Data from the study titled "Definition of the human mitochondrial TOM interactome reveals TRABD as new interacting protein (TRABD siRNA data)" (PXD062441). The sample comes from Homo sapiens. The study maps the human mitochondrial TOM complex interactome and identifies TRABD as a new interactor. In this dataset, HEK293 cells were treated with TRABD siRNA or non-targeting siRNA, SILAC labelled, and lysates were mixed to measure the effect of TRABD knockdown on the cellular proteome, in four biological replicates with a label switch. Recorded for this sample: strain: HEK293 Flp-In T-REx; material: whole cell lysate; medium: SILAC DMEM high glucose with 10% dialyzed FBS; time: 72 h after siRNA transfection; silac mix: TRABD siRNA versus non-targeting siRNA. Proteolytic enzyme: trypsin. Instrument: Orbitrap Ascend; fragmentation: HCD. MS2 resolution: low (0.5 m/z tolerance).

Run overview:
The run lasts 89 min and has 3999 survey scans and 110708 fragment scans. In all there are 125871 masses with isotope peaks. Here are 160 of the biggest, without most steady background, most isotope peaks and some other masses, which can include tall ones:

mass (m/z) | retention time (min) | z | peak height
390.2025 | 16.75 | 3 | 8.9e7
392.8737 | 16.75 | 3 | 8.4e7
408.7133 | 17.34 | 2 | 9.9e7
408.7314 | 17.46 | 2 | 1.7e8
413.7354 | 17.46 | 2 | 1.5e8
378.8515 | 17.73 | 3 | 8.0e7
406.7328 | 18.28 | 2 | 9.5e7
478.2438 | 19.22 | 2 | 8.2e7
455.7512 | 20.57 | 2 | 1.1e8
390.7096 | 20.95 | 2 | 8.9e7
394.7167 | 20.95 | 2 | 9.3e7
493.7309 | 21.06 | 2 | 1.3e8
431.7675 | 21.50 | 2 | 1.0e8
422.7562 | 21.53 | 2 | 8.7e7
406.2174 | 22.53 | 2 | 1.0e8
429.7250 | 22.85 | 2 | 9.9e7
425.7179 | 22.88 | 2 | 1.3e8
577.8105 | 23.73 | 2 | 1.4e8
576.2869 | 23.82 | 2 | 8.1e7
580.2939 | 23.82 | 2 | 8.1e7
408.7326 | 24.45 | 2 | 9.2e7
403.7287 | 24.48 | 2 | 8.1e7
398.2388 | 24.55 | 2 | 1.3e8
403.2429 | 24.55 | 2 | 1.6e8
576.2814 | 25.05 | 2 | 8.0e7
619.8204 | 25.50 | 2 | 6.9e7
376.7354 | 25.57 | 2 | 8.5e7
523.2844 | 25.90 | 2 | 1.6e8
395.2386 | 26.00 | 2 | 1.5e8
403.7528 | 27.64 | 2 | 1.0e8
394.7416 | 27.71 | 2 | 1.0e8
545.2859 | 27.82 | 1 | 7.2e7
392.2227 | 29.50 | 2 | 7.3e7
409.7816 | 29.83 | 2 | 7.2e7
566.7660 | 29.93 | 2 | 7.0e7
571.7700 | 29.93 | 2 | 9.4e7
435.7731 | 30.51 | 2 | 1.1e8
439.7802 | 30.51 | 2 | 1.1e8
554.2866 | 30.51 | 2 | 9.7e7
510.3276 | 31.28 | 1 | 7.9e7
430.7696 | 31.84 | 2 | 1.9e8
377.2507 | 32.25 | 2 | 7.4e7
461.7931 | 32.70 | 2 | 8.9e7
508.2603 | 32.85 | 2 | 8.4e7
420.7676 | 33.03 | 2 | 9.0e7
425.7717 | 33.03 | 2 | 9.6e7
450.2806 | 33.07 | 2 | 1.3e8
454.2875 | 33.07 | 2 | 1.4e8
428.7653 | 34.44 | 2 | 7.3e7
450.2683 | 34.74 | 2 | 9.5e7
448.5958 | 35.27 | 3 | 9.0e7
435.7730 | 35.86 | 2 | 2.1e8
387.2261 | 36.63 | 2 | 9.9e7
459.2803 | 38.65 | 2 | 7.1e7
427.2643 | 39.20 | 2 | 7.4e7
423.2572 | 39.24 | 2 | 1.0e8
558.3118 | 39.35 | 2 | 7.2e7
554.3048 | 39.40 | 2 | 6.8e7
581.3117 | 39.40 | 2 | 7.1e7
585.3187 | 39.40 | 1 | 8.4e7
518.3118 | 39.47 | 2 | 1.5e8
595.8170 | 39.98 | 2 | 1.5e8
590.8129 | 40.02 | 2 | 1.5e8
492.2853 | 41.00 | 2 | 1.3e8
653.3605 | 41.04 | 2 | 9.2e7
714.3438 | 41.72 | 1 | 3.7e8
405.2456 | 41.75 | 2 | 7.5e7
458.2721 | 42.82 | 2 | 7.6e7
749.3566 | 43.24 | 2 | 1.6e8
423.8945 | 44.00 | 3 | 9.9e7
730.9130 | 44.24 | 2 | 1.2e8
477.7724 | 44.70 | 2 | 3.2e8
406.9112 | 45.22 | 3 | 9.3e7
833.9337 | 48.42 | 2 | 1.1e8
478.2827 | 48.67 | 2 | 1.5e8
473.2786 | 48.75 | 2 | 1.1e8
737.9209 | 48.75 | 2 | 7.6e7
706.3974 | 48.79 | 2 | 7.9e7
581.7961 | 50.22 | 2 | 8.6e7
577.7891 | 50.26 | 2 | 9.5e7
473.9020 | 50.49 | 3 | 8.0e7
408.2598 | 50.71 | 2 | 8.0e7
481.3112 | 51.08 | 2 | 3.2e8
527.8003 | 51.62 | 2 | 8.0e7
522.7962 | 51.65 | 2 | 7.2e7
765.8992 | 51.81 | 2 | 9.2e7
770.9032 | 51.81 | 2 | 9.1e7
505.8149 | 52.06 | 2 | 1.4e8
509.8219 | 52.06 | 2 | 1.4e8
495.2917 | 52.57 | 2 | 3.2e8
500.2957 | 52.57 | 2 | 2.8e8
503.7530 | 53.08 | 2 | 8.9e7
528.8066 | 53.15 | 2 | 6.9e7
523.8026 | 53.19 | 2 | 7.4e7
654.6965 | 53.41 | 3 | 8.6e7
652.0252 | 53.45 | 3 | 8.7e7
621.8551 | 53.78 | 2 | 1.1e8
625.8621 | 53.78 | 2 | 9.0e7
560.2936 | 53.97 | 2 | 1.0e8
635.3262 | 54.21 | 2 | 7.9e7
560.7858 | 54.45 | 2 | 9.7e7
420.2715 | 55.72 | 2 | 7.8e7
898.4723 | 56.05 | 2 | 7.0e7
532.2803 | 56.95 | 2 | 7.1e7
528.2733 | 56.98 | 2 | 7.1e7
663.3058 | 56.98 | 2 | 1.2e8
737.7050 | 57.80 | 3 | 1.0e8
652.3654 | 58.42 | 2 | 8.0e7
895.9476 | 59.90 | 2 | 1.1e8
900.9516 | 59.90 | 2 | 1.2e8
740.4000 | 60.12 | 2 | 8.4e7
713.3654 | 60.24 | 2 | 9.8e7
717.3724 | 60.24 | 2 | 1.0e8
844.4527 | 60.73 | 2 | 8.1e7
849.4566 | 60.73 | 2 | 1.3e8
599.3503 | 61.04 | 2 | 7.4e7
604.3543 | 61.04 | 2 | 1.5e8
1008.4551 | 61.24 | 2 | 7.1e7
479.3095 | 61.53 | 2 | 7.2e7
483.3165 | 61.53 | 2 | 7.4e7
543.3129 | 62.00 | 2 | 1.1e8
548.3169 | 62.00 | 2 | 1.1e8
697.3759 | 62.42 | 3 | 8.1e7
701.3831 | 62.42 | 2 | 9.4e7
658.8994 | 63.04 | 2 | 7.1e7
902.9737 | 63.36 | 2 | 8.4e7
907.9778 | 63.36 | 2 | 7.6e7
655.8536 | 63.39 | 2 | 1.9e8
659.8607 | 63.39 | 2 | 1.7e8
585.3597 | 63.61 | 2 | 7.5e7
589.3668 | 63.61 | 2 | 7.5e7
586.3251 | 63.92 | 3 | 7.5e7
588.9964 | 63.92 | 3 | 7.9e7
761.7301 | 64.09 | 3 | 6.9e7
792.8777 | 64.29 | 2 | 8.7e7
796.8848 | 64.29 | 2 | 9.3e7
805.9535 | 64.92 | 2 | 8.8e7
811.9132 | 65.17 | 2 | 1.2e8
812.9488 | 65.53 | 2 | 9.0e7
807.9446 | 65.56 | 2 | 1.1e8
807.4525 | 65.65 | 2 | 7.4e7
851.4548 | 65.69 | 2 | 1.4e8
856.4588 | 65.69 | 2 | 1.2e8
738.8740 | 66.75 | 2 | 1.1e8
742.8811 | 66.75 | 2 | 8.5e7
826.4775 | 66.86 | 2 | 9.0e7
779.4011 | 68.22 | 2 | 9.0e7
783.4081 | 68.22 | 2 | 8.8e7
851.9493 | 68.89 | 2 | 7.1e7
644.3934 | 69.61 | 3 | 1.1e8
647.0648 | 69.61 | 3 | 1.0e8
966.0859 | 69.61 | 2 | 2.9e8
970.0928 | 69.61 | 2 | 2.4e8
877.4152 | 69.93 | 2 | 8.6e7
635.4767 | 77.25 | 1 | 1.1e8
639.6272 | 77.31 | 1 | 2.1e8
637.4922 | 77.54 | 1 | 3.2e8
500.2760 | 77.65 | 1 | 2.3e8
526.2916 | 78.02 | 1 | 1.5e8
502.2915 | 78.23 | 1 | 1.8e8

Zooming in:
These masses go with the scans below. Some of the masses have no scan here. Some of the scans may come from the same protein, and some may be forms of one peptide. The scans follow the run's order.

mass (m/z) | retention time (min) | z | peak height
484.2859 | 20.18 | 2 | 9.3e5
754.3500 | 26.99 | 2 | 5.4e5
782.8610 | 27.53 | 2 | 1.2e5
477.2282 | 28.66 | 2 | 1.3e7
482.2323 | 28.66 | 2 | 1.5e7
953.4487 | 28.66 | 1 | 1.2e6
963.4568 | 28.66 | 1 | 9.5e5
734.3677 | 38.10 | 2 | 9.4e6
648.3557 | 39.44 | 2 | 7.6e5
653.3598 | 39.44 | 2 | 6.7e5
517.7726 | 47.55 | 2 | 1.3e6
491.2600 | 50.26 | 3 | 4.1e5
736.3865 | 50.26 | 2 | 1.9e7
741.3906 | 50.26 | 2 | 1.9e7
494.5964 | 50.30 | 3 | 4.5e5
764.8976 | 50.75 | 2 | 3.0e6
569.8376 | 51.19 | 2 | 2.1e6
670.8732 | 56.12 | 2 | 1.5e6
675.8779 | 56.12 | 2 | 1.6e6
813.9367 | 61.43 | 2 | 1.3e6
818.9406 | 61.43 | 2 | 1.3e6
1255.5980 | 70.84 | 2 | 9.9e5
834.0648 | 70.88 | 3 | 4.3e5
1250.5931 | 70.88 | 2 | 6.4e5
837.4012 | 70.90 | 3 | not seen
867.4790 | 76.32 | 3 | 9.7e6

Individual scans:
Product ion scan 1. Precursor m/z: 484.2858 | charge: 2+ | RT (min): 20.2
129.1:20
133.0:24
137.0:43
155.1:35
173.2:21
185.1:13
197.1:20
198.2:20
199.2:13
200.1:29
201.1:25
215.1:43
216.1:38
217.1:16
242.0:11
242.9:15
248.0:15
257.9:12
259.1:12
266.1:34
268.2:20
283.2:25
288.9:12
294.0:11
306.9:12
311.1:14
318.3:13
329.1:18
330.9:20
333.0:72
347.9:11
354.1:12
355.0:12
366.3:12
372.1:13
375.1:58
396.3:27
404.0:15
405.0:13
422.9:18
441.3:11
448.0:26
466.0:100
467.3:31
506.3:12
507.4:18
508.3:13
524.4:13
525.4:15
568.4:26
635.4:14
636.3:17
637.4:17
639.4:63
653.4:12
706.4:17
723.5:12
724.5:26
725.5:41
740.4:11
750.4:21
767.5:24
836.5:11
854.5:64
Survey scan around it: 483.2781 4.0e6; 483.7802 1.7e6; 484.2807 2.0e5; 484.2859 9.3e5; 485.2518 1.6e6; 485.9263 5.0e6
Possible identities:
#1 ISQATAQIK[Label:13C(6)15N(2)] (0.99)
Interpreted peaks: 137.0 = y1-H2O, 155.1 = y1, 173.2 = a2, 268.2 = y2, 311.1 = b3-H2O, 329.1 = b3, 396.3 = y3, 568.4 = y5, 639.4 = y6, 750.4 = y7-NH3, 767.5 = y7, 854.5 = y8

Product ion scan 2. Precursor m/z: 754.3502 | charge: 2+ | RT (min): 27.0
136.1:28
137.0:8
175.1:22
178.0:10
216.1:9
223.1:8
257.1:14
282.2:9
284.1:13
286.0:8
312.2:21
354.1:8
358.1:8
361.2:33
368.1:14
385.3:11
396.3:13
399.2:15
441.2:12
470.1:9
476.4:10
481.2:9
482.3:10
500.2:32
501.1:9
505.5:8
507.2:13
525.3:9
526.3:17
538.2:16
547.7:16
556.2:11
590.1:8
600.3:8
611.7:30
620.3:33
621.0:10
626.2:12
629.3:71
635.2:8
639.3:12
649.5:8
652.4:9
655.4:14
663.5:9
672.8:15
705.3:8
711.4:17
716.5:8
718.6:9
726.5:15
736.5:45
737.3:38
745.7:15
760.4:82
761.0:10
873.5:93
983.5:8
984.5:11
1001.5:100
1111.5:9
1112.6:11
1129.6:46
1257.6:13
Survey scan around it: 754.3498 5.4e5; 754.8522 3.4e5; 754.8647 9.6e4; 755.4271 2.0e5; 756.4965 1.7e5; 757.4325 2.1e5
Possible identities:
#1 YSQQQLMETSHR (0.99)
Interpreted peaks: 175.1 = y1, 223.1 = a2, 312.2 = y2, 361.2 = b3-H2O, 399.2 = y3, 482.3 = y4-H2O, 500.2 = y4, 501.1 = y4 isotope, 507.2 = b4, 620.3 = y10-H2O++, 629.3 = y5, 635.2 = b5, 672.8 = y11++, 760.4 = y6, 873.5 = y7, 983.5 = y8-H2O, 984.5 = y8-NH3, 1001.5 = y8, 1111.5 = y9-H2O, 1129.6 = y9, 1257.6 = y10

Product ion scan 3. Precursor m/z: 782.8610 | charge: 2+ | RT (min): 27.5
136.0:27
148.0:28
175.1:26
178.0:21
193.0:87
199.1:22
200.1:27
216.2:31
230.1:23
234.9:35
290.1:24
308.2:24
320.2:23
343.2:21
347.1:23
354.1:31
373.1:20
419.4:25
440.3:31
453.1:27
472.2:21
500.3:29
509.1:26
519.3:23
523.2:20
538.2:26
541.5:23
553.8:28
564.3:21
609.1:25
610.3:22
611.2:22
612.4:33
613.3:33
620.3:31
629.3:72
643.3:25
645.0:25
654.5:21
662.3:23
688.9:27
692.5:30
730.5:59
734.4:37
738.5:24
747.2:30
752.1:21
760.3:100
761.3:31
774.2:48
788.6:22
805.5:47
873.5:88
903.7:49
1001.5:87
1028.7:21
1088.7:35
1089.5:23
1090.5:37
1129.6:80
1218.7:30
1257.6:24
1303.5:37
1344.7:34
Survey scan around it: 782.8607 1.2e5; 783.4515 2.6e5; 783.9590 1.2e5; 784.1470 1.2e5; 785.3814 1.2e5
Relative to scan 2, the neutral mass is about 57.02 Da heavier. Recurring here: that scan's y1, y4, y5, y6, y7, y8, y9 and y10. Shifted by that mass: that scan's b4 to 564.3, b5 to 692.5.
Possible identities:
#1 [Carbamidomethyl]-YSQQQLMETSHR (0.80)
Interpreted peaks: 136.0 = Y immonium, 175.1 = y1, 193.0 = a1, 290.1 = b2-H2O, 308.2 = b2, 500.3 = y4, 564.3 = b4, 629.3 = y5, 692.5 = b5, 760.3 = y6, 761.3 = y6 isotope, 774.2 = prec-H2O++, 805.5 = b6, 873.5 = y7, 1001.5 = y8, 1129.6 = y9, 1257.6 = y10, 1344.7 = y11

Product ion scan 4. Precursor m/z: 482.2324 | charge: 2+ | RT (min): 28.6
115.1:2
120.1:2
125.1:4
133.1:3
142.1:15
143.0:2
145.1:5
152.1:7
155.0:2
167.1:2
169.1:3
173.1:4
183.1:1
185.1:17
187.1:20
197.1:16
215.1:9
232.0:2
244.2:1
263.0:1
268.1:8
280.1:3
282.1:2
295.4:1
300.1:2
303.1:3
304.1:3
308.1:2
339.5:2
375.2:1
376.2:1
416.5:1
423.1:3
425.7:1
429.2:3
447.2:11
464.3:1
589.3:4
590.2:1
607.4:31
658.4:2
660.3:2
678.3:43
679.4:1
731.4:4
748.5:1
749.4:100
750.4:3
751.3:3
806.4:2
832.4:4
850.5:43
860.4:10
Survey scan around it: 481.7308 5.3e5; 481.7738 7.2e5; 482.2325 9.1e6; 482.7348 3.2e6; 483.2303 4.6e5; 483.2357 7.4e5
Possible identities:
#1 LTAAC[Carbamidomethyl]FDR[Label:13C(6)15N(4)] (0.99)
Interpreted peaks: 120.1 = F immonium, 185.1 = y1, 187.1 = a2, 197.1 = b2-H2O, 215.1 = b2, 268.1 = b3-H2O, 300.1 = y2, 304.1 = y4++, 429.2 = y3-H2O, 447.2 = y3, 589.3 = y4-H2O, 607.4 = y4, 678.3 = y5, 679.4 = y5 isotope, 731.4 = y6-H2O, 749.4 = y6, 750.4 = y6 isotope, 832.4 = y7-H2O, 850.5 = y7

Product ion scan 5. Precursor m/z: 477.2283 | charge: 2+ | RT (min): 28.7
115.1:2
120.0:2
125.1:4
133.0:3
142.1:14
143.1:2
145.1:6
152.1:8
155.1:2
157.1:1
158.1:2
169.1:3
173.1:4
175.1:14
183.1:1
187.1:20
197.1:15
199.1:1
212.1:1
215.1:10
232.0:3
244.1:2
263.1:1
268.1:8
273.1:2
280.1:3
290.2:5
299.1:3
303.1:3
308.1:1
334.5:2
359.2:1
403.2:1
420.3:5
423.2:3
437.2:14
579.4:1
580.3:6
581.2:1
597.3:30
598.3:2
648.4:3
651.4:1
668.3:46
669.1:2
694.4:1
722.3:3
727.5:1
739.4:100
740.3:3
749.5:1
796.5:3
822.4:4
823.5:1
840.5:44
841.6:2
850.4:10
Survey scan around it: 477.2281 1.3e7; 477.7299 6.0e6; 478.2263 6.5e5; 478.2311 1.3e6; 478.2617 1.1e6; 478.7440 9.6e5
Against scan 4, this peptide measures about 10.01 Da lighter. Shared peaks include scan 4's b2. Shifted by that mass, divided by the ion's charge: that scan's y1 to 175.1, y2 to 290.2, y3 to 437.2, y4 to 597.3, y4++ to 299.1.
Possible identities:
#1 LTAAC[Carbamidomethyl]FDR (0.99)
Interpreted peaks: 175.1 = y1, 187.1 = a2, 197.1 = b2-H2O, 215.1 = b2, 268.1 = b3-H2O, 273.1 = y2-NH3, 290.2 = y2, 299.1 = y4++, 420.3 = y3-NH3, 437.2 = y3, 580.3 = y4-NH3, 581.2 = y4-NH3 isotope, 597.3 = y4, 598.3 = y4 isotope, 668.3 = y5, 669.1 = y5 isotope, 722.3 = y6-NH3, 739.4 = y6, 740.3 = y6 isotope, 822.4 = y7-H2O, 840.5 = y7, 841.6 = y7 isotope

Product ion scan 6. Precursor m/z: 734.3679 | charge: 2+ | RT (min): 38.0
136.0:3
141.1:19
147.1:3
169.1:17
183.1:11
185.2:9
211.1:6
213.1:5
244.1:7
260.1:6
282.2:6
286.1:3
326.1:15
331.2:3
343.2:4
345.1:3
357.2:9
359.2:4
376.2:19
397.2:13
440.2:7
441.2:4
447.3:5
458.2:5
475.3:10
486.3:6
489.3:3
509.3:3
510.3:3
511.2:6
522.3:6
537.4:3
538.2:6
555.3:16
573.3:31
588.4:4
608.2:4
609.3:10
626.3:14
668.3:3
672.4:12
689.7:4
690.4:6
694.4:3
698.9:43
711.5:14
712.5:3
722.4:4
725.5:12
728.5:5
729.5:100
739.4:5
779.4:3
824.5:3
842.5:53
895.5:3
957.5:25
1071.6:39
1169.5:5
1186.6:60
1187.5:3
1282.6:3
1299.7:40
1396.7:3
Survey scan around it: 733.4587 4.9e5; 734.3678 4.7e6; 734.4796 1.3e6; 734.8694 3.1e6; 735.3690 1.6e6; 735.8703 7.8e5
Possible identities:
#1 APLDNDIGVSEATR[Label:13C(6)15N(4)] (0.99)
Interpreted peaks: 141.1 = a2, 169.1 = b2, 185.2 = y1, 282.2 = b3, 286.1 = y2, 357.2 = y3, 397.2 = b4, 486.3 = y4, 511.2 = b5, 555.3 = y5-H2O, 573.3 = y5, 608.2 = b6-H2O, 609.3 = b6-NH3, 626.3 = b6, 672.4 = y6, 698.9 = y13++, 722.4 = b7-NH3, 725.5 = prec-H2O++, 729.5 = y7, 739.4 = b7, 779.4 = b8-NH3, 824.5 = y8-H2O, 842.5 = y8, 895.5 = b9, 957.5 = y9, 1071.6 = y10, 1169.5 = y11-NH3, 1186.6 = y11, 1187.5 = y11 isotope, 1282.6 = y12-NH3, 1299.7 = y12, 1396.7 = y13

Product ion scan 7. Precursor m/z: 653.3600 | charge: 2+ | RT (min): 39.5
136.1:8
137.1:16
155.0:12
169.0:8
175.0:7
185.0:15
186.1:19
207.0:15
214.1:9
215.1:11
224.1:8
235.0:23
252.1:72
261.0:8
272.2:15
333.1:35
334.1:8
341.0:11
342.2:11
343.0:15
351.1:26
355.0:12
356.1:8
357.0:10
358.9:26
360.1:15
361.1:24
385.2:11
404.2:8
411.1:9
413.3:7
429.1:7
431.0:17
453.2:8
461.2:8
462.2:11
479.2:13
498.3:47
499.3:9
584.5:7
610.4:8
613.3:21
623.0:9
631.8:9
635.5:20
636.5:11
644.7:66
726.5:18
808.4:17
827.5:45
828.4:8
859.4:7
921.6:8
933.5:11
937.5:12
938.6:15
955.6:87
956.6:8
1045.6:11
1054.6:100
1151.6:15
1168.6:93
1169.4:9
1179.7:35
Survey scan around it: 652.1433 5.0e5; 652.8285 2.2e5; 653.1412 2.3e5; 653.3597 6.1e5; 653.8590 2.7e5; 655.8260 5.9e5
Possible identities:
#1 HNVQTLDIISR[Label:13C(6)15N(4)] (0.99)
Interpreted peaks: 185.0 = y1, 224.1 = a2, 235.0 = b2-NH3, 252.1 = b2, 272.2 = y2, 333.1 = b3-H2O, 351.1 = b3, 385.2 = y3, 461.2 = b4-H2O, 462.2 = b4-NH3, 479.2 = b4, 498.3 = y4, 499.3 = y4 isotope, 613.3 = y5, 644.7 = prec-H2O++, 726.5 = y6, 808.4 = b7, 827.5 = y7, 828.4 = y7 isotope, 921.6 = b8, 937.5 = y8-H2O, 955.6 = y8, 956.6 = y8 isotope, 1054.6 = y9, 1151.6 = y10-NH3, 1168.6 = y10

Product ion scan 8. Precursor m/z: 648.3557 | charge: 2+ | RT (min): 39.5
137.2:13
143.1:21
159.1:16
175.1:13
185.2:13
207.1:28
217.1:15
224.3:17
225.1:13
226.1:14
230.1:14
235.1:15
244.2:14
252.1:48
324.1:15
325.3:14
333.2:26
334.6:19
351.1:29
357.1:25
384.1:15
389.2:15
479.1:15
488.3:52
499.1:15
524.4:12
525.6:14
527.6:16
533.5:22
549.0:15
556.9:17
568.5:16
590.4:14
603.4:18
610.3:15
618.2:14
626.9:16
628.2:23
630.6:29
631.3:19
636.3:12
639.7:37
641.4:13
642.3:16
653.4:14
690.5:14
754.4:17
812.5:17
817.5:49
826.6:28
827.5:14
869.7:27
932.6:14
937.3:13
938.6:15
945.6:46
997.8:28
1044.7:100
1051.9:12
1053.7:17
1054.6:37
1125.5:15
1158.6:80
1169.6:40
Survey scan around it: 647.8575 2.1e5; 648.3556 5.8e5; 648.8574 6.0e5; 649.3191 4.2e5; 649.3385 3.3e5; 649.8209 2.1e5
Against scan 7, the neutral mass is about 10.01 Da lighter. Shared peaks include scan 7's b2, b3 and b4. Shifted by that mass: that scan's y1 to 175.1, y4 to 488.3, y5 to 603.4, y7 to 817.5, y8 to 945.6.
Possible identities:
#1 HNVQTLDIISR (0.99)
Interpreted peaks: 175.1 = y1, 235.1 = b2-NH3, 252.1 = b2, 333.2 = b3-H2O, 351.1 = b3, 479.1 = b4, 488.3 = y4, 603.4 = y5, 639.7 = prec-H2O++, 817.5 = y7, 945.6 = y8, 1044.7 = y9, 1158.6 = y10

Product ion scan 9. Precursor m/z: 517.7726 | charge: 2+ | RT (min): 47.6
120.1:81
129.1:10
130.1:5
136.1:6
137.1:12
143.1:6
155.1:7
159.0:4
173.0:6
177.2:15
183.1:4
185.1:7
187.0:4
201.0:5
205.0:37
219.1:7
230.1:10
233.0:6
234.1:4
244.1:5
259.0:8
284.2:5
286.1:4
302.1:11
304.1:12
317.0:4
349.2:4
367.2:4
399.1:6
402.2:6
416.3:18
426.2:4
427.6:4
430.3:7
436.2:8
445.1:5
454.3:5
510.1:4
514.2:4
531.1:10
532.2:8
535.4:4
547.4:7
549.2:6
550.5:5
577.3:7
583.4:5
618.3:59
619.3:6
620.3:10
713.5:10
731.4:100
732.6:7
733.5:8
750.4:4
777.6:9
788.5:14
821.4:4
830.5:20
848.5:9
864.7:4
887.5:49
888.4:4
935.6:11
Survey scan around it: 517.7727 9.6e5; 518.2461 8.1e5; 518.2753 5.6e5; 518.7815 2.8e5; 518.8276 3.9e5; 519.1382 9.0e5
Possible identities:
#1 FGVLSDNFK[Label:13C(6)15N(2)] (0.99)
Interpreted peaks: 137.1 = y1-H2O, 155.1 = y1, 177.2 = a2, 187.0 = b2-H2O, 205.0 = b2, 284.2 = y2-H2O, 286.1 = b3-H2O, 302.1 = y2, 304.1 = b3, 416.3 = y3, 514.2 = y4-NH3, 531.1 = y4, 618.3 = y5, 713.5 = y6-H2O, 731.4 = y6, 732.6 = y6 isotope, 733.5 = b7, 830.5 = y7, 887.5 = y8, 888.4 = y8 isotope

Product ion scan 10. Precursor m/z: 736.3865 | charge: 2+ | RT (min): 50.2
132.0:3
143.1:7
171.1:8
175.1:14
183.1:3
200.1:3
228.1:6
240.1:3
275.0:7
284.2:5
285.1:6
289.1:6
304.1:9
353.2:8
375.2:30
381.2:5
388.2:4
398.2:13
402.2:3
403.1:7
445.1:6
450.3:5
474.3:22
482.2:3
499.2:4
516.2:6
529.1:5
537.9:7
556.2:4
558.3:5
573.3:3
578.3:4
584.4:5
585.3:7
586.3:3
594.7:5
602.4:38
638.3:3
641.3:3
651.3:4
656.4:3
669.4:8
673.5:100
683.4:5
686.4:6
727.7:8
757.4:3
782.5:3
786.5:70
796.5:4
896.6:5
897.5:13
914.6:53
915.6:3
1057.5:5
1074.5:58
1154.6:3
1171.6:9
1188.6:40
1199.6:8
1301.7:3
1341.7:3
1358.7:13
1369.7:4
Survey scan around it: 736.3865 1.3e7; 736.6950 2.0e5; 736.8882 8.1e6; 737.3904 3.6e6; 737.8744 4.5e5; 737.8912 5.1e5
Possible identities:
#1 IGLNC[Carbamidomethyl]QLAQVAER (0.99)
Interpreted peaks: 143.1 = a2, 171.1 = b2, 175.1 = y1, 284.2 = b3, 304.1 = y2, 375.2 = y3, 381.2 = b4-NH3, 398.2 = b4, 474.3 = y4, 537.9 = y9++, 558.3 = b5, 584.4 = y5-H2O, 585.3 = y5-NH3, 586.3 = y5-NH3 isotope, 602.4 = y5, 651.3 = y11++, 656.4 = y6-NH3, 669.4 = b6-NH3, 673.5 = y6, 686.4 = b6, 727.7 = prec-H2O++, 782.5 = b7-NH3, 786.5 = y7, 896.6 = y8-H2O, 897.5 = y8-NH3, 914.6 = y8, 915.6 = y8 isotope, 1057.5 = y9-NH3, 1074.5 = y9, 1171.6 = y10-NH3, 1188.6 = y10, 1301.7 = y11, 1341.7 = y12-NH3, 1358.7 = y12

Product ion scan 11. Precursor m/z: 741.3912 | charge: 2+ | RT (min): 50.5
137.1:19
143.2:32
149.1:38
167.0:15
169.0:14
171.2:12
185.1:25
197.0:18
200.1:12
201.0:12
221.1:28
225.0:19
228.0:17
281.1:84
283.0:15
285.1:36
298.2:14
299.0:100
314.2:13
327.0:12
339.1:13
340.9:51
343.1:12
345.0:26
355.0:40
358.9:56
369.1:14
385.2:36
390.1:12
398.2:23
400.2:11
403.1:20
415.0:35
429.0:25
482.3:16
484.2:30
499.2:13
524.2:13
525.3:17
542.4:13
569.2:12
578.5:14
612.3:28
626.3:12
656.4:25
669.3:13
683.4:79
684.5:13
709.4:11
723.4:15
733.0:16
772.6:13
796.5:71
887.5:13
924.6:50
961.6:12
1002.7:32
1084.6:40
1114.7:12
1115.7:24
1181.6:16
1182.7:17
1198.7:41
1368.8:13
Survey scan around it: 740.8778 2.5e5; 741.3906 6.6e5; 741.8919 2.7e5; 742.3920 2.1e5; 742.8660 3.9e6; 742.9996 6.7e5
Against scan 10, this peptide measures about 10.01 Da heavier. Shared peaks include scan 10's b2 and b4. Shifted by that mass: that scan's y1 to 185.1, y2 to 314.2, y3 to 385.2, y4 to 484.2, y5 to 612.3.
Possible identities:
#1 IGLNC[Carbamidomethyl]QLAQVAER[Label:13C(6)15N(4)] (0.99)
Interpreted peaks: 143.2 = a2, 171.2 = b2, 185.1 = y1, 314.2 = y2, 385.2 = y3, 398.2 = b4, 484.2 = y4, 612.3 = y5, 656.4 = y11++, 669.3 = b6-NH3, 683.4 = y6, 684.5 = y6 isotope, 796.5 = y7, 924.6 = y8, 1084.6 = y9, 1181.6 = y10-NH3, 1198.7 = y10, 1368.8 = y12

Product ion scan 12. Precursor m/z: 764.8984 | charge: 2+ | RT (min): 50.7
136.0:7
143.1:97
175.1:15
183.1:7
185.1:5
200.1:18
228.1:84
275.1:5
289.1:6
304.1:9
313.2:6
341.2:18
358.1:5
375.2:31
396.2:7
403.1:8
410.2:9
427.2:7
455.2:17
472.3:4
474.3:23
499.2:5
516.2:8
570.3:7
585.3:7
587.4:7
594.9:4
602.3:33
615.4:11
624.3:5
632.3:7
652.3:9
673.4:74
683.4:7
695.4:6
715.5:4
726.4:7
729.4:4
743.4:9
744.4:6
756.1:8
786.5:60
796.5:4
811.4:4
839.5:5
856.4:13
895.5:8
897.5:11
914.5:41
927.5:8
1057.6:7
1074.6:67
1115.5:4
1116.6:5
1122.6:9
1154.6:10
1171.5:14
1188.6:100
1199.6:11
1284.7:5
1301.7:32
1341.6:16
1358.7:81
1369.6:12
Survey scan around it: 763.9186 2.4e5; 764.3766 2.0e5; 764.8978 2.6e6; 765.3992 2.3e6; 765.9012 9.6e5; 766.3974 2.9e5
Relative to scan 10, the neutral mass is about 57.02 Da heavier. Recurring here: that scan's y5, y6, y7, y8, y9, y10, y11 and y12. Shifted by that mass: that scan's b2 to 228.1, b3 to 341.2, b4 to 455.2, b5 to 615.4, b6 to 743.4.
Possible identities:
#1 [Carbamidomethyl]-IGLNC[Carbamidomethyl]QLAQVAER (0.85)
Interpreted peaks: 143.1 = a1, 175.1 = y1, 200.1 = a2, 228.1 = b2, 304.1 = y2, 313.2 = a3, 341.2 = b3, 358.1 = y3-NH3, 375.2 = y3, 427.2 = a4, 455.2 = b4, 474.3 = y4, 585.3 = y5-NH3, 587.4 = a5, 594.9 = y10++, 602.3 = y5, 615.4 = b5, 673.4 = y6, 715.5 = a6, 726.4 = b6-NH3, 743.4 = b6, 756.1 = prec-H2O++, 786.5 = y7, 839.5 = b7-NH3, 856.4 = b7, 897.5 = y8-NH3, 914.5 = y8, 927.5 = b8, 1057.6 = y9-NH3, 1074.6 = y9, 1154.6 = b10, 1171.5 = y10-NH3, 1188.6 = y10, 1284.7 = y11-NH3, 1301.7 = y11, 1341.6 = y12-NH3, 1358.7 = y12

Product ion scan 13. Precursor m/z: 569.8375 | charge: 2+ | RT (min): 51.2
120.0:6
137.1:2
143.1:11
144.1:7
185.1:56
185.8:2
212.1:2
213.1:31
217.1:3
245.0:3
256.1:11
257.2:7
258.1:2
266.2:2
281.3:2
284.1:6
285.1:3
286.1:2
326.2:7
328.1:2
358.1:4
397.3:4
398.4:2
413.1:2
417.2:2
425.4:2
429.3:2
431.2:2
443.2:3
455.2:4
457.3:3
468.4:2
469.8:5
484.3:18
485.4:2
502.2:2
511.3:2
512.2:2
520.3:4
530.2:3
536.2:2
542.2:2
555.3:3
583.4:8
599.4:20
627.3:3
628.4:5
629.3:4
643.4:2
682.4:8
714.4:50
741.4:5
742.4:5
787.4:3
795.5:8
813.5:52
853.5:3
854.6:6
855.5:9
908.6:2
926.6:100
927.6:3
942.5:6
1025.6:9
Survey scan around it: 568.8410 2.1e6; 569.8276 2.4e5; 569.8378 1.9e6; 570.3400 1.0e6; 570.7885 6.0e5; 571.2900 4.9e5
Possible identities:
#1 IVLVDDSIVR[Label:13C(6)15N(4)] (0.99)
Interpreted peaks: 185.1 = y1, 213.1 = b2, 266.2 = y2-H2O, 284.1 = y2, 326.2 = b3, 425.4 = b4, 484.3 = y4, 485.4 = y4 isotope, 599.4 = y5, 714.4 = y6, 742.4 = b7, 795.5 = y7-H2O, 813.5 = y7, 855.5 = b8, 926.6 = y8, 927.6 = y8 isotope, 1025.6 = y9

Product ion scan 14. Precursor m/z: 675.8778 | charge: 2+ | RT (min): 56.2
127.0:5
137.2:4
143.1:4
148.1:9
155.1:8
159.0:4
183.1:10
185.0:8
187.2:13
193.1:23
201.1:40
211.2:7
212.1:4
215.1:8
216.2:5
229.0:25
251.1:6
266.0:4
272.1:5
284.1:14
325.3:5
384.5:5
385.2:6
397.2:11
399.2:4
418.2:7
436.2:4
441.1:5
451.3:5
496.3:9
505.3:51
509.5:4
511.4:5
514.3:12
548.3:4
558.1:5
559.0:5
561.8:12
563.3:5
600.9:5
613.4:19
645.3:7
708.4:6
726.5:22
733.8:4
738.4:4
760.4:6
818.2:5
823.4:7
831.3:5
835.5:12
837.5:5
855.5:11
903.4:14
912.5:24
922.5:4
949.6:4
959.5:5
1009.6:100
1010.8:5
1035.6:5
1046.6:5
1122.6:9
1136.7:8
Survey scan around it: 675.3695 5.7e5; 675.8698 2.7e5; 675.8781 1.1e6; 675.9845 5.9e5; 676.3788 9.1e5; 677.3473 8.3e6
Possible identities:
#1 EVLPGEIVEISR[Label:13C(6)15N(4)] (0.99)
Interpreted peaks: 185.0 = y1, 201.1 = a2, 211.2 = b2-H2O, 229.0 = b2, 272.1 = y2, 385.2 = y3, 496.3 = b5, 505.3 = y9++, 514.3 = y4, 561.8 = y10++, 613.4 = y5, 708.4 = y6-H2O, 726.5 = y6, 738.4 = b7, 855.5 = y7, 912.5 = y8, 1009.6 = y9, 1010.8 = y9 isotope, 1122.6 = y10

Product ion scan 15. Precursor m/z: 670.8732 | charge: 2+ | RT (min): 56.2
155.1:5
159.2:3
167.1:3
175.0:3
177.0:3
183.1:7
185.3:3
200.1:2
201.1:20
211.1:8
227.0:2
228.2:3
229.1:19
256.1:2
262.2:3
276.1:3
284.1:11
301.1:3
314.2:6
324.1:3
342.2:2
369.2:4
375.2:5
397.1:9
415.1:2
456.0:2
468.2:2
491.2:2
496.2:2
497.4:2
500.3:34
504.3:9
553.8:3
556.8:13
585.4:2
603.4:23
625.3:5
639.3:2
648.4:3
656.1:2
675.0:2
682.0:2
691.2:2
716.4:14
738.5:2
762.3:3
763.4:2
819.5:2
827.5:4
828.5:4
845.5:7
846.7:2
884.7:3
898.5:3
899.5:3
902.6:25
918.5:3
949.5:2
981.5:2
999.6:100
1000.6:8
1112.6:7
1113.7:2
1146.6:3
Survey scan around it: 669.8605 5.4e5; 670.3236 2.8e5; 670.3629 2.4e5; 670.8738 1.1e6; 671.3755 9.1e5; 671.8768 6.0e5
Against scan 14, the neutral mass is about 10.01 Da lighter. The peaks in common include that scan's b2, b5 and b7. Shifted by that mass: scan 14's y1 to 175.0, y2 to 262.2, y3 to 375.2, y4 to 504.3, y5 to 603.4.
Possible identities:
#1 EVLPGEIVEISR (0.99)
Interpreted peaks: 175.0 = y1, 201.1 = a2, 211.1 = b2-H2O, 229.1 = b2, 262.2 = y2, 314.2 = a3, 324.1 = b3-H2O, 342.2 = b3, 375.2 = y3, 496.2 = b5, 500.3 = y9++, 504.3 = y4, 556.8 = y10++, 585.4 = y5-H2O, 603.4 = y5, 625.3 = b6, 716.4 = y6, 738.5 = b7, 819.5 = b8-H2O, 827.5 = y7-H2O, 845.5 = y7, 846.7 = y7 isotope, 902.6 = y8, 981.5 = y9-H2O, 999.6 = y9, 1000.6 = y9 isotope, 1112.6 = y10, 1113.7 = y10 isotope

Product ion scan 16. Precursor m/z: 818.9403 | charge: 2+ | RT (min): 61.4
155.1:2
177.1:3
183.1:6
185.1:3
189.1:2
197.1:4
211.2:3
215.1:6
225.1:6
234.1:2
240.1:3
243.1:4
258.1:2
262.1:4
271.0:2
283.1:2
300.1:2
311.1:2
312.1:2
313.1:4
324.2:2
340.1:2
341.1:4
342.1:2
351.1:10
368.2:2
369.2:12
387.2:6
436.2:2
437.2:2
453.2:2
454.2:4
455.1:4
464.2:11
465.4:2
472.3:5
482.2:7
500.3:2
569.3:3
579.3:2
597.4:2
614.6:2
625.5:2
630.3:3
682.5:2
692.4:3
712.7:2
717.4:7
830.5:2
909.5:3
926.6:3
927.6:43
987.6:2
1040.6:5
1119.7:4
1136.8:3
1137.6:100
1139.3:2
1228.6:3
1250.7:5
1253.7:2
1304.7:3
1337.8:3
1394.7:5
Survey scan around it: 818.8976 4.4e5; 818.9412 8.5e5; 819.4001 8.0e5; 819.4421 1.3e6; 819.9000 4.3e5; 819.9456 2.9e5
Possible identities:
#1 ELGSLPLPLSTSEQR[Label:13C(6)15N(4)] (0.99)
Interpreted peaks: 185.1 = y1, 215.1 = a2, 225.1 = b2-H2O, 243.1 = b2, 283.1 = b3-NH3, 300.1 = b3, 313.1 = y2, 369.2 = b4-H2O, 387.2 = b4, 464.2 = y8++, 472.3 = a5, 482.2 = b5-H2O, 500.3 = b5, 579.3 = b6-H2O, 630.3 = y5, 692.4 = b7-H2O, 717.4 = y6, 909.5 = y8-H2O, 927.6 = y8, 1040.6 = y9, 1119.7 = y10-H2O, 1137.6 = y10, 1250.7 = y11, 1337.8 = y12, 1394.7 = y13

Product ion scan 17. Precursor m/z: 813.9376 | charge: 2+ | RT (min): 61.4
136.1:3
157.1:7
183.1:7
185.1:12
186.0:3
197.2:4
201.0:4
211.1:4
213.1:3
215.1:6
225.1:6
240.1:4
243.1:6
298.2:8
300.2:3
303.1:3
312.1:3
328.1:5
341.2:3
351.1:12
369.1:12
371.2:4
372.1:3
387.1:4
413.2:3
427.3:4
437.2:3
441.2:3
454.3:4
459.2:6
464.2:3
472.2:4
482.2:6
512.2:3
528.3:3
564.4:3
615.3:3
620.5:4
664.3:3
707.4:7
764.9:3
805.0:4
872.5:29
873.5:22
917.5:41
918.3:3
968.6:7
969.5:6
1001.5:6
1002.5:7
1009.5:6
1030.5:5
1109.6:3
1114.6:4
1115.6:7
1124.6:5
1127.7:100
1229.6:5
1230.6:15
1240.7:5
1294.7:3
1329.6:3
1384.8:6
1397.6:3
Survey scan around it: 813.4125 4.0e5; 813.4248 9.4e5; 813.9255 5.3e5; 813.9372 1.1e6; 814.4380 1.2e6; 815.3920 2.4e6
Against scan 16, this peptide measures about 10.01 Da lighter. The peaks in common include that scan's b2, b3 and b4. Shifted by that mass: scan 16's y2 to 303.1, y6 to 707.4, y8 to 917.5, y9 to 1030.5, y10 to 1127.7.
Possible identities:
#1 ELGSLPLPLSTSEQR (0.99)
Interpreted peaks: 157.1 = y1-H2O, 215.1 = a2, 225.1 = b2-H2O, 243.1 = b2, 300.2 = b3, 303.1 = y2, 369.1 = b4-H2O, 387.1 = b4, 472.2 = a5, 482.2 = b5-H2O, 564.4 = y10++, 707.4 = y6, 805.0 = prec-H2O++, 917.5 = y8, 1030.5 = y9, 1109.6 = y10-H2O, 1127.7 = y10, 1240.7 = y11, 1384.8 = y13

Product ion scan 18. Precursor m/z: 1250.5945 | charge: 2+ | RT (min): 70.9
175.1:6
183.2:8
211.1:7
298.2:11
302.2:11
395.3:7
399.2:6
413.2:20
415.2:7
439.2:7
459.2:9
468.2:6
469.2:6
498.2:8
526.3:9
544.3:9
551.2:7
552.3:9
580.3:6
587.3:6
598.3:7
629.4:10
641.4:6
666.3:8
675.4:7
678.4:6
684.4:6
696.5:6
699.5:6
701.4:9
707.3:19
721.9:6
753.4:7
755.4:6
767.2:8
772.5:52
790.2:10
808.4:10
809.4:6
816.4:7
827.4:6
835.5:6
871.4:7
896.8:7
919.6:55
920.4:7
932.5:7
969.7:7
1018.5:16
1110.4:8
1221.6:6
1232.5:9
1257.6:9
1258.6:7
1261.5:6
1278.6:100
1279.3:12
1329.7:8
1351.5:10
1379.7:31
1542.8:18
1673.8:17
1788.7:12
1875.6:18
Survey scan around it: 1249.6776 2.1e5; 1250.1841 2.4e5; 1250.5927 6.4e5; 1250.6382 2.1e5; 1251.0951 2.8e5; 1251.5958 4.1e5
Possible identities:
#1 WDLPLSDMYTPYVFPSENGLR (0.99)
Interpreted peaks: 175.1 = y1, 302.2 = b2, 415.2 = b3, 459.2 = y4, 675.4 = y6, 684.4 = a6, 755.4 = y7-NH3, 772.5 = y7, 827.4 = b7, 919.6 = y8, 920.4 = y8 isotope, 1018.5 = y9, 1261.5 = y11-NH3, 1278.6 = y11, 1379.7 = y12, 1542.8 = y13, 1673.8 = y14, 1788.7 = y15, 1875.6 = y16

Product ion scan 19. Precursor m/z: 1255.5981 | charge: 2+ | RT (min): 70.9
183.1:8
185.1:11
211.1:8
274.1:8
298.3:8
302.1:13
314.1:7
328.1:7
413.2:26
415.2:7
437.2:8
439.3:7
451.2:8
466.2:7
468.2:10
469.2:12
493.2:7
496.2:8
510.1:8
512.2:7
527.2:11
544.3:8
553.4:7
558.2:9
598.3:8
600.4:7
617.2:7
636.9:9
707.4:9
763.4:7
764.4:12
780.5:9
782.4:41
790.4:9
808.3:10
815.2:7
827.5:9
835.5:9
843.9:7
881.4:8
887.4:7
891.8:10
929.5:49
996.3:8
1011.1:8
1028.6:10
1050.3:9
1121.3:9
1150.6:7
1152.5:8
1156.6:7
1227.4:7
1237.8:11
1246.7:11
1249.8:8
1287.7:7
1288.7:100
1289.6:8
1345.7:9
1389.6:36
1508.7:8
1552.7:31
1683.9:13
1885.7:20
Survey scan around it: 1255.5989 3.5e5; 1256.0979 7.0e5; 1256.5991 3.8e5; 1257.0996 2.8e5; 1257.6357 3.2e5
Compared with scan 18, this peptide measures about 10.01 Da heavier. The peaks in common include that scan's b2, b3 and b7. Moved by the same mass: that scan's y1 to 185.1, y4 to 469.2, y7 to 782.4, y8 to 929.5, y9 to 1028.6.
Possible identities:
#1 WDLPLSDMYTPYVFPSENGLR[Label:13C(6)15N(4)] (0.99)
Interpreted peaks: 185.1 = y1, 274.1 = a2, 298.3 = y2, 302.1 = b2, 415.2 = b3, 451.2 = y4-H2O, 469.2 = y4, 512.2 = b4, 598.3 = y5, 764.4 = y7-H2O, 782.4 = y7, 827.5 = b7, 929.5 = y8, 1028.6 = y9, 1121.3 = b9, 1246.7 = prec-H2O++, 1288.7 = y11, 1289.6 = y11 isotope, 1389.6 = y12, 1552.7 = y13, 1683.9 = y14, 1885.7 = y16

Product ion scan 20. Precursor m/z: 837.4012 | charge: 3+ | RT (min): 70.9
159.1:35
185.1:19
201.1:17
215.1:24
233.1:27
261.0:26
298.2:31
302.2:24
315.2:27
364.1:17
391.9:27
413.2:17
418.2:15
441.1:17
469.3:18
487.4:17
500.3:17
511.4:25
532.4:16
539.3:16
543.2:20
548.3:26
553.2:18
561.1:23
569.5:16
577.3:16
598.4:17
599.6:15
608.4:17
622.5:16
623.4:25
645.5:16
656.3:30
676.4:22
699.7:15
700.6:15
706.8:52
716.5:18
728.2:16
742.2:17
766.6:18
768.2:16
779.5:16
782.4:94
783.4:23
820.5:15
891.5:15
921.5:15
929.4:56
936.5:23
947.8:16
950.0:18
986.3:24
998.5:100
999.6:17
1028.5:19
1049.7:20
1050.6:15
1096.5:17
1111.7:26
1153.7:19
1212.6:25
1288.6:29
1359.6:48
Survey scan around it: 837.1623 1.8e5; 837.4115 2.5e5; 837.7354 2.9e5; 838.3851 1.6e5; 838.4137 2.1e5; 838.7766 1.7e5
Same neutral mass as scan 19, in a different charge state and at about the same time. The peaks in common include scan 19's y1, y2, y4, y5, y7, y8, y9 and y11.
Possible identities:
#1 WDLPLSDMYTPYVFPSENGLR[Label:13C(6)15N(4)] (0.99)
Interpreted peaks: 159.1 = W immonium, 185.1 = y1, 298.2 = y2, 302.2 = b2, 391.9 = y7++, 469.3 = y4, 598.4 = y5, 782.4 = y7, 783.4 = y7 isotope, 929.4 = y8, 1028.5 = y9, 1153.7 = y20-H2O++, 1288.6 = y11

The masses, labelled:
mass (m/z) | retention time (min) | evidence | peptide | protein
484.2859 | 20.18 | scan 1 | ISQATAQIK[Label:13C(6)15N(2)] | STX12
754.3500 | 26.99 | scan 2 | YSQQQLMETSHR | lacZ
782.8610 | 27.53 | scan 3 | [Carbamidomethyl]-YSQQQLMETSHR (uncertain) | lacZ, if the peptide is right
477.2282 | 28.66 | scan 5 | LTAAC[Carbamidomethyl]FDR | lacZ
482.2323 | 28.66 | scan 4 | LTAAC[Carbamidomethyl]FDR[Label:13C(6)15N(4)] | lacZ
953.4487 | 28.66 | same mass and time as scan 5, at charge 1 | LTAAC[Carbamidomethyl]FDR | lacZ
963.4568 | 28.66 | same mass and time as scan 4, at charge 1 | LTAAC[Carbamidomethyl]FDR[Label:13C(6)15N(4)] | lacZ
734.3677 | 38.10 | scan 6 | APLDNDIGVSEATR[Label:13C(6)15N(4)] | lacZ
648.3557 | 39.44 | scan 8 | HNVQTLDIISR | PPAT
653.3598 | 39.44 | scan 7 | HNVQTLDIISR[Label:13C(6)15N(4)] | PPAT
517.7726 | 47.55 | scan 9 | FGVLSDNFK[Label:13C(6)15N(2)] | PPAT
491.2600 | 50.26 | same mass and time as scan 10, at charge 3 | IGLNC[Carbamidomethyl]QLAQVAER | lacZ
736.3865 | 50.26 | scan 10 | IGLNC[Carbamidomethyl]QLAQVAER | lacZ
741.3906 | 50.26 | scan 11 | IGLNC[Carbamidomethyl]QLAQVAER[Label:13C(6)15N(4)] | lacZ
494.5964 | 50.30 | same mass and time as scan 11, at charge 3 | IGLNC[Carbamidomethyl]QLAQVAER[Label:13C(6)15N(4)] | lacZ
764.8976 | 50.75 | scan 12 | [Carbamidomethyl]-IGLNC[Carbamidomethyl]QLAQVAER | lacZ
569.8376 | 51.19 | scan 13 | IVLVDDSIVR[Label:13C(6)15N(4)] | PPAT
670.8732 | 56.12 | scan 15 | EVLPGEIVEISR | PPAT
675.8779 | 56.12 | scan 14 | EVLPGEIVEISR[Label:13C(6)15N(4)] | PPAT
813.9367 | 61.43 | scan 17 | ELGSLPLPLSTSEQR | STX12
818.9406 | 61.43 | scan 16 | ELGSLPLPLSTSEQR[Label:13C(6)15N(4)] | STX12
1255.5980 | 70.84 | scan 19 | WDLPLSDMYTPYVFPSENGLR[Label:13C(6)15N(4)] | lacZ
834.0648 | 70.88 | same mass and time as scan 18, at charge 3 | WDLPLSDMYTPYVFPSENGLR | lacZ
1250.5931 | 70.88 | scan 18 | WDLPLSDMYTPYVFPSENGLR | lacZ
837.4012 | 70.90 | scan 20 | WDLPLSDMYTPYVFPSENGLR[Label:13C(6)15N(4)] | lacZ
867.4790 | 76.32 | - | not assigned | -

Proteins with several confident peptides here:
- Scans 1, 16 and 17: 2 peptides of Syntaxin-12 (STX12, Q86Y82). These scans cover residues 36-44 and 83-97 of its 276 residues.
- Scans 2, 4, 5, 6, 10, 11, 12, 18, 19 and 20: 5 peptides of Beta-galactosidase (lacZ, P00722, Escherichia coli). These scans cover residues 788-801, 883-895, 911-939 and 963-974 of its 1024 residues. Scan 3 may belong here too.
- Scans 7, 8, 9, 13, 14 and 15: 4 peptides of Amidophosphoribosyltransferase (PPAT, Q06203). These scans cover residues 249-271, 373-381 and 385-394 of its 517 residues.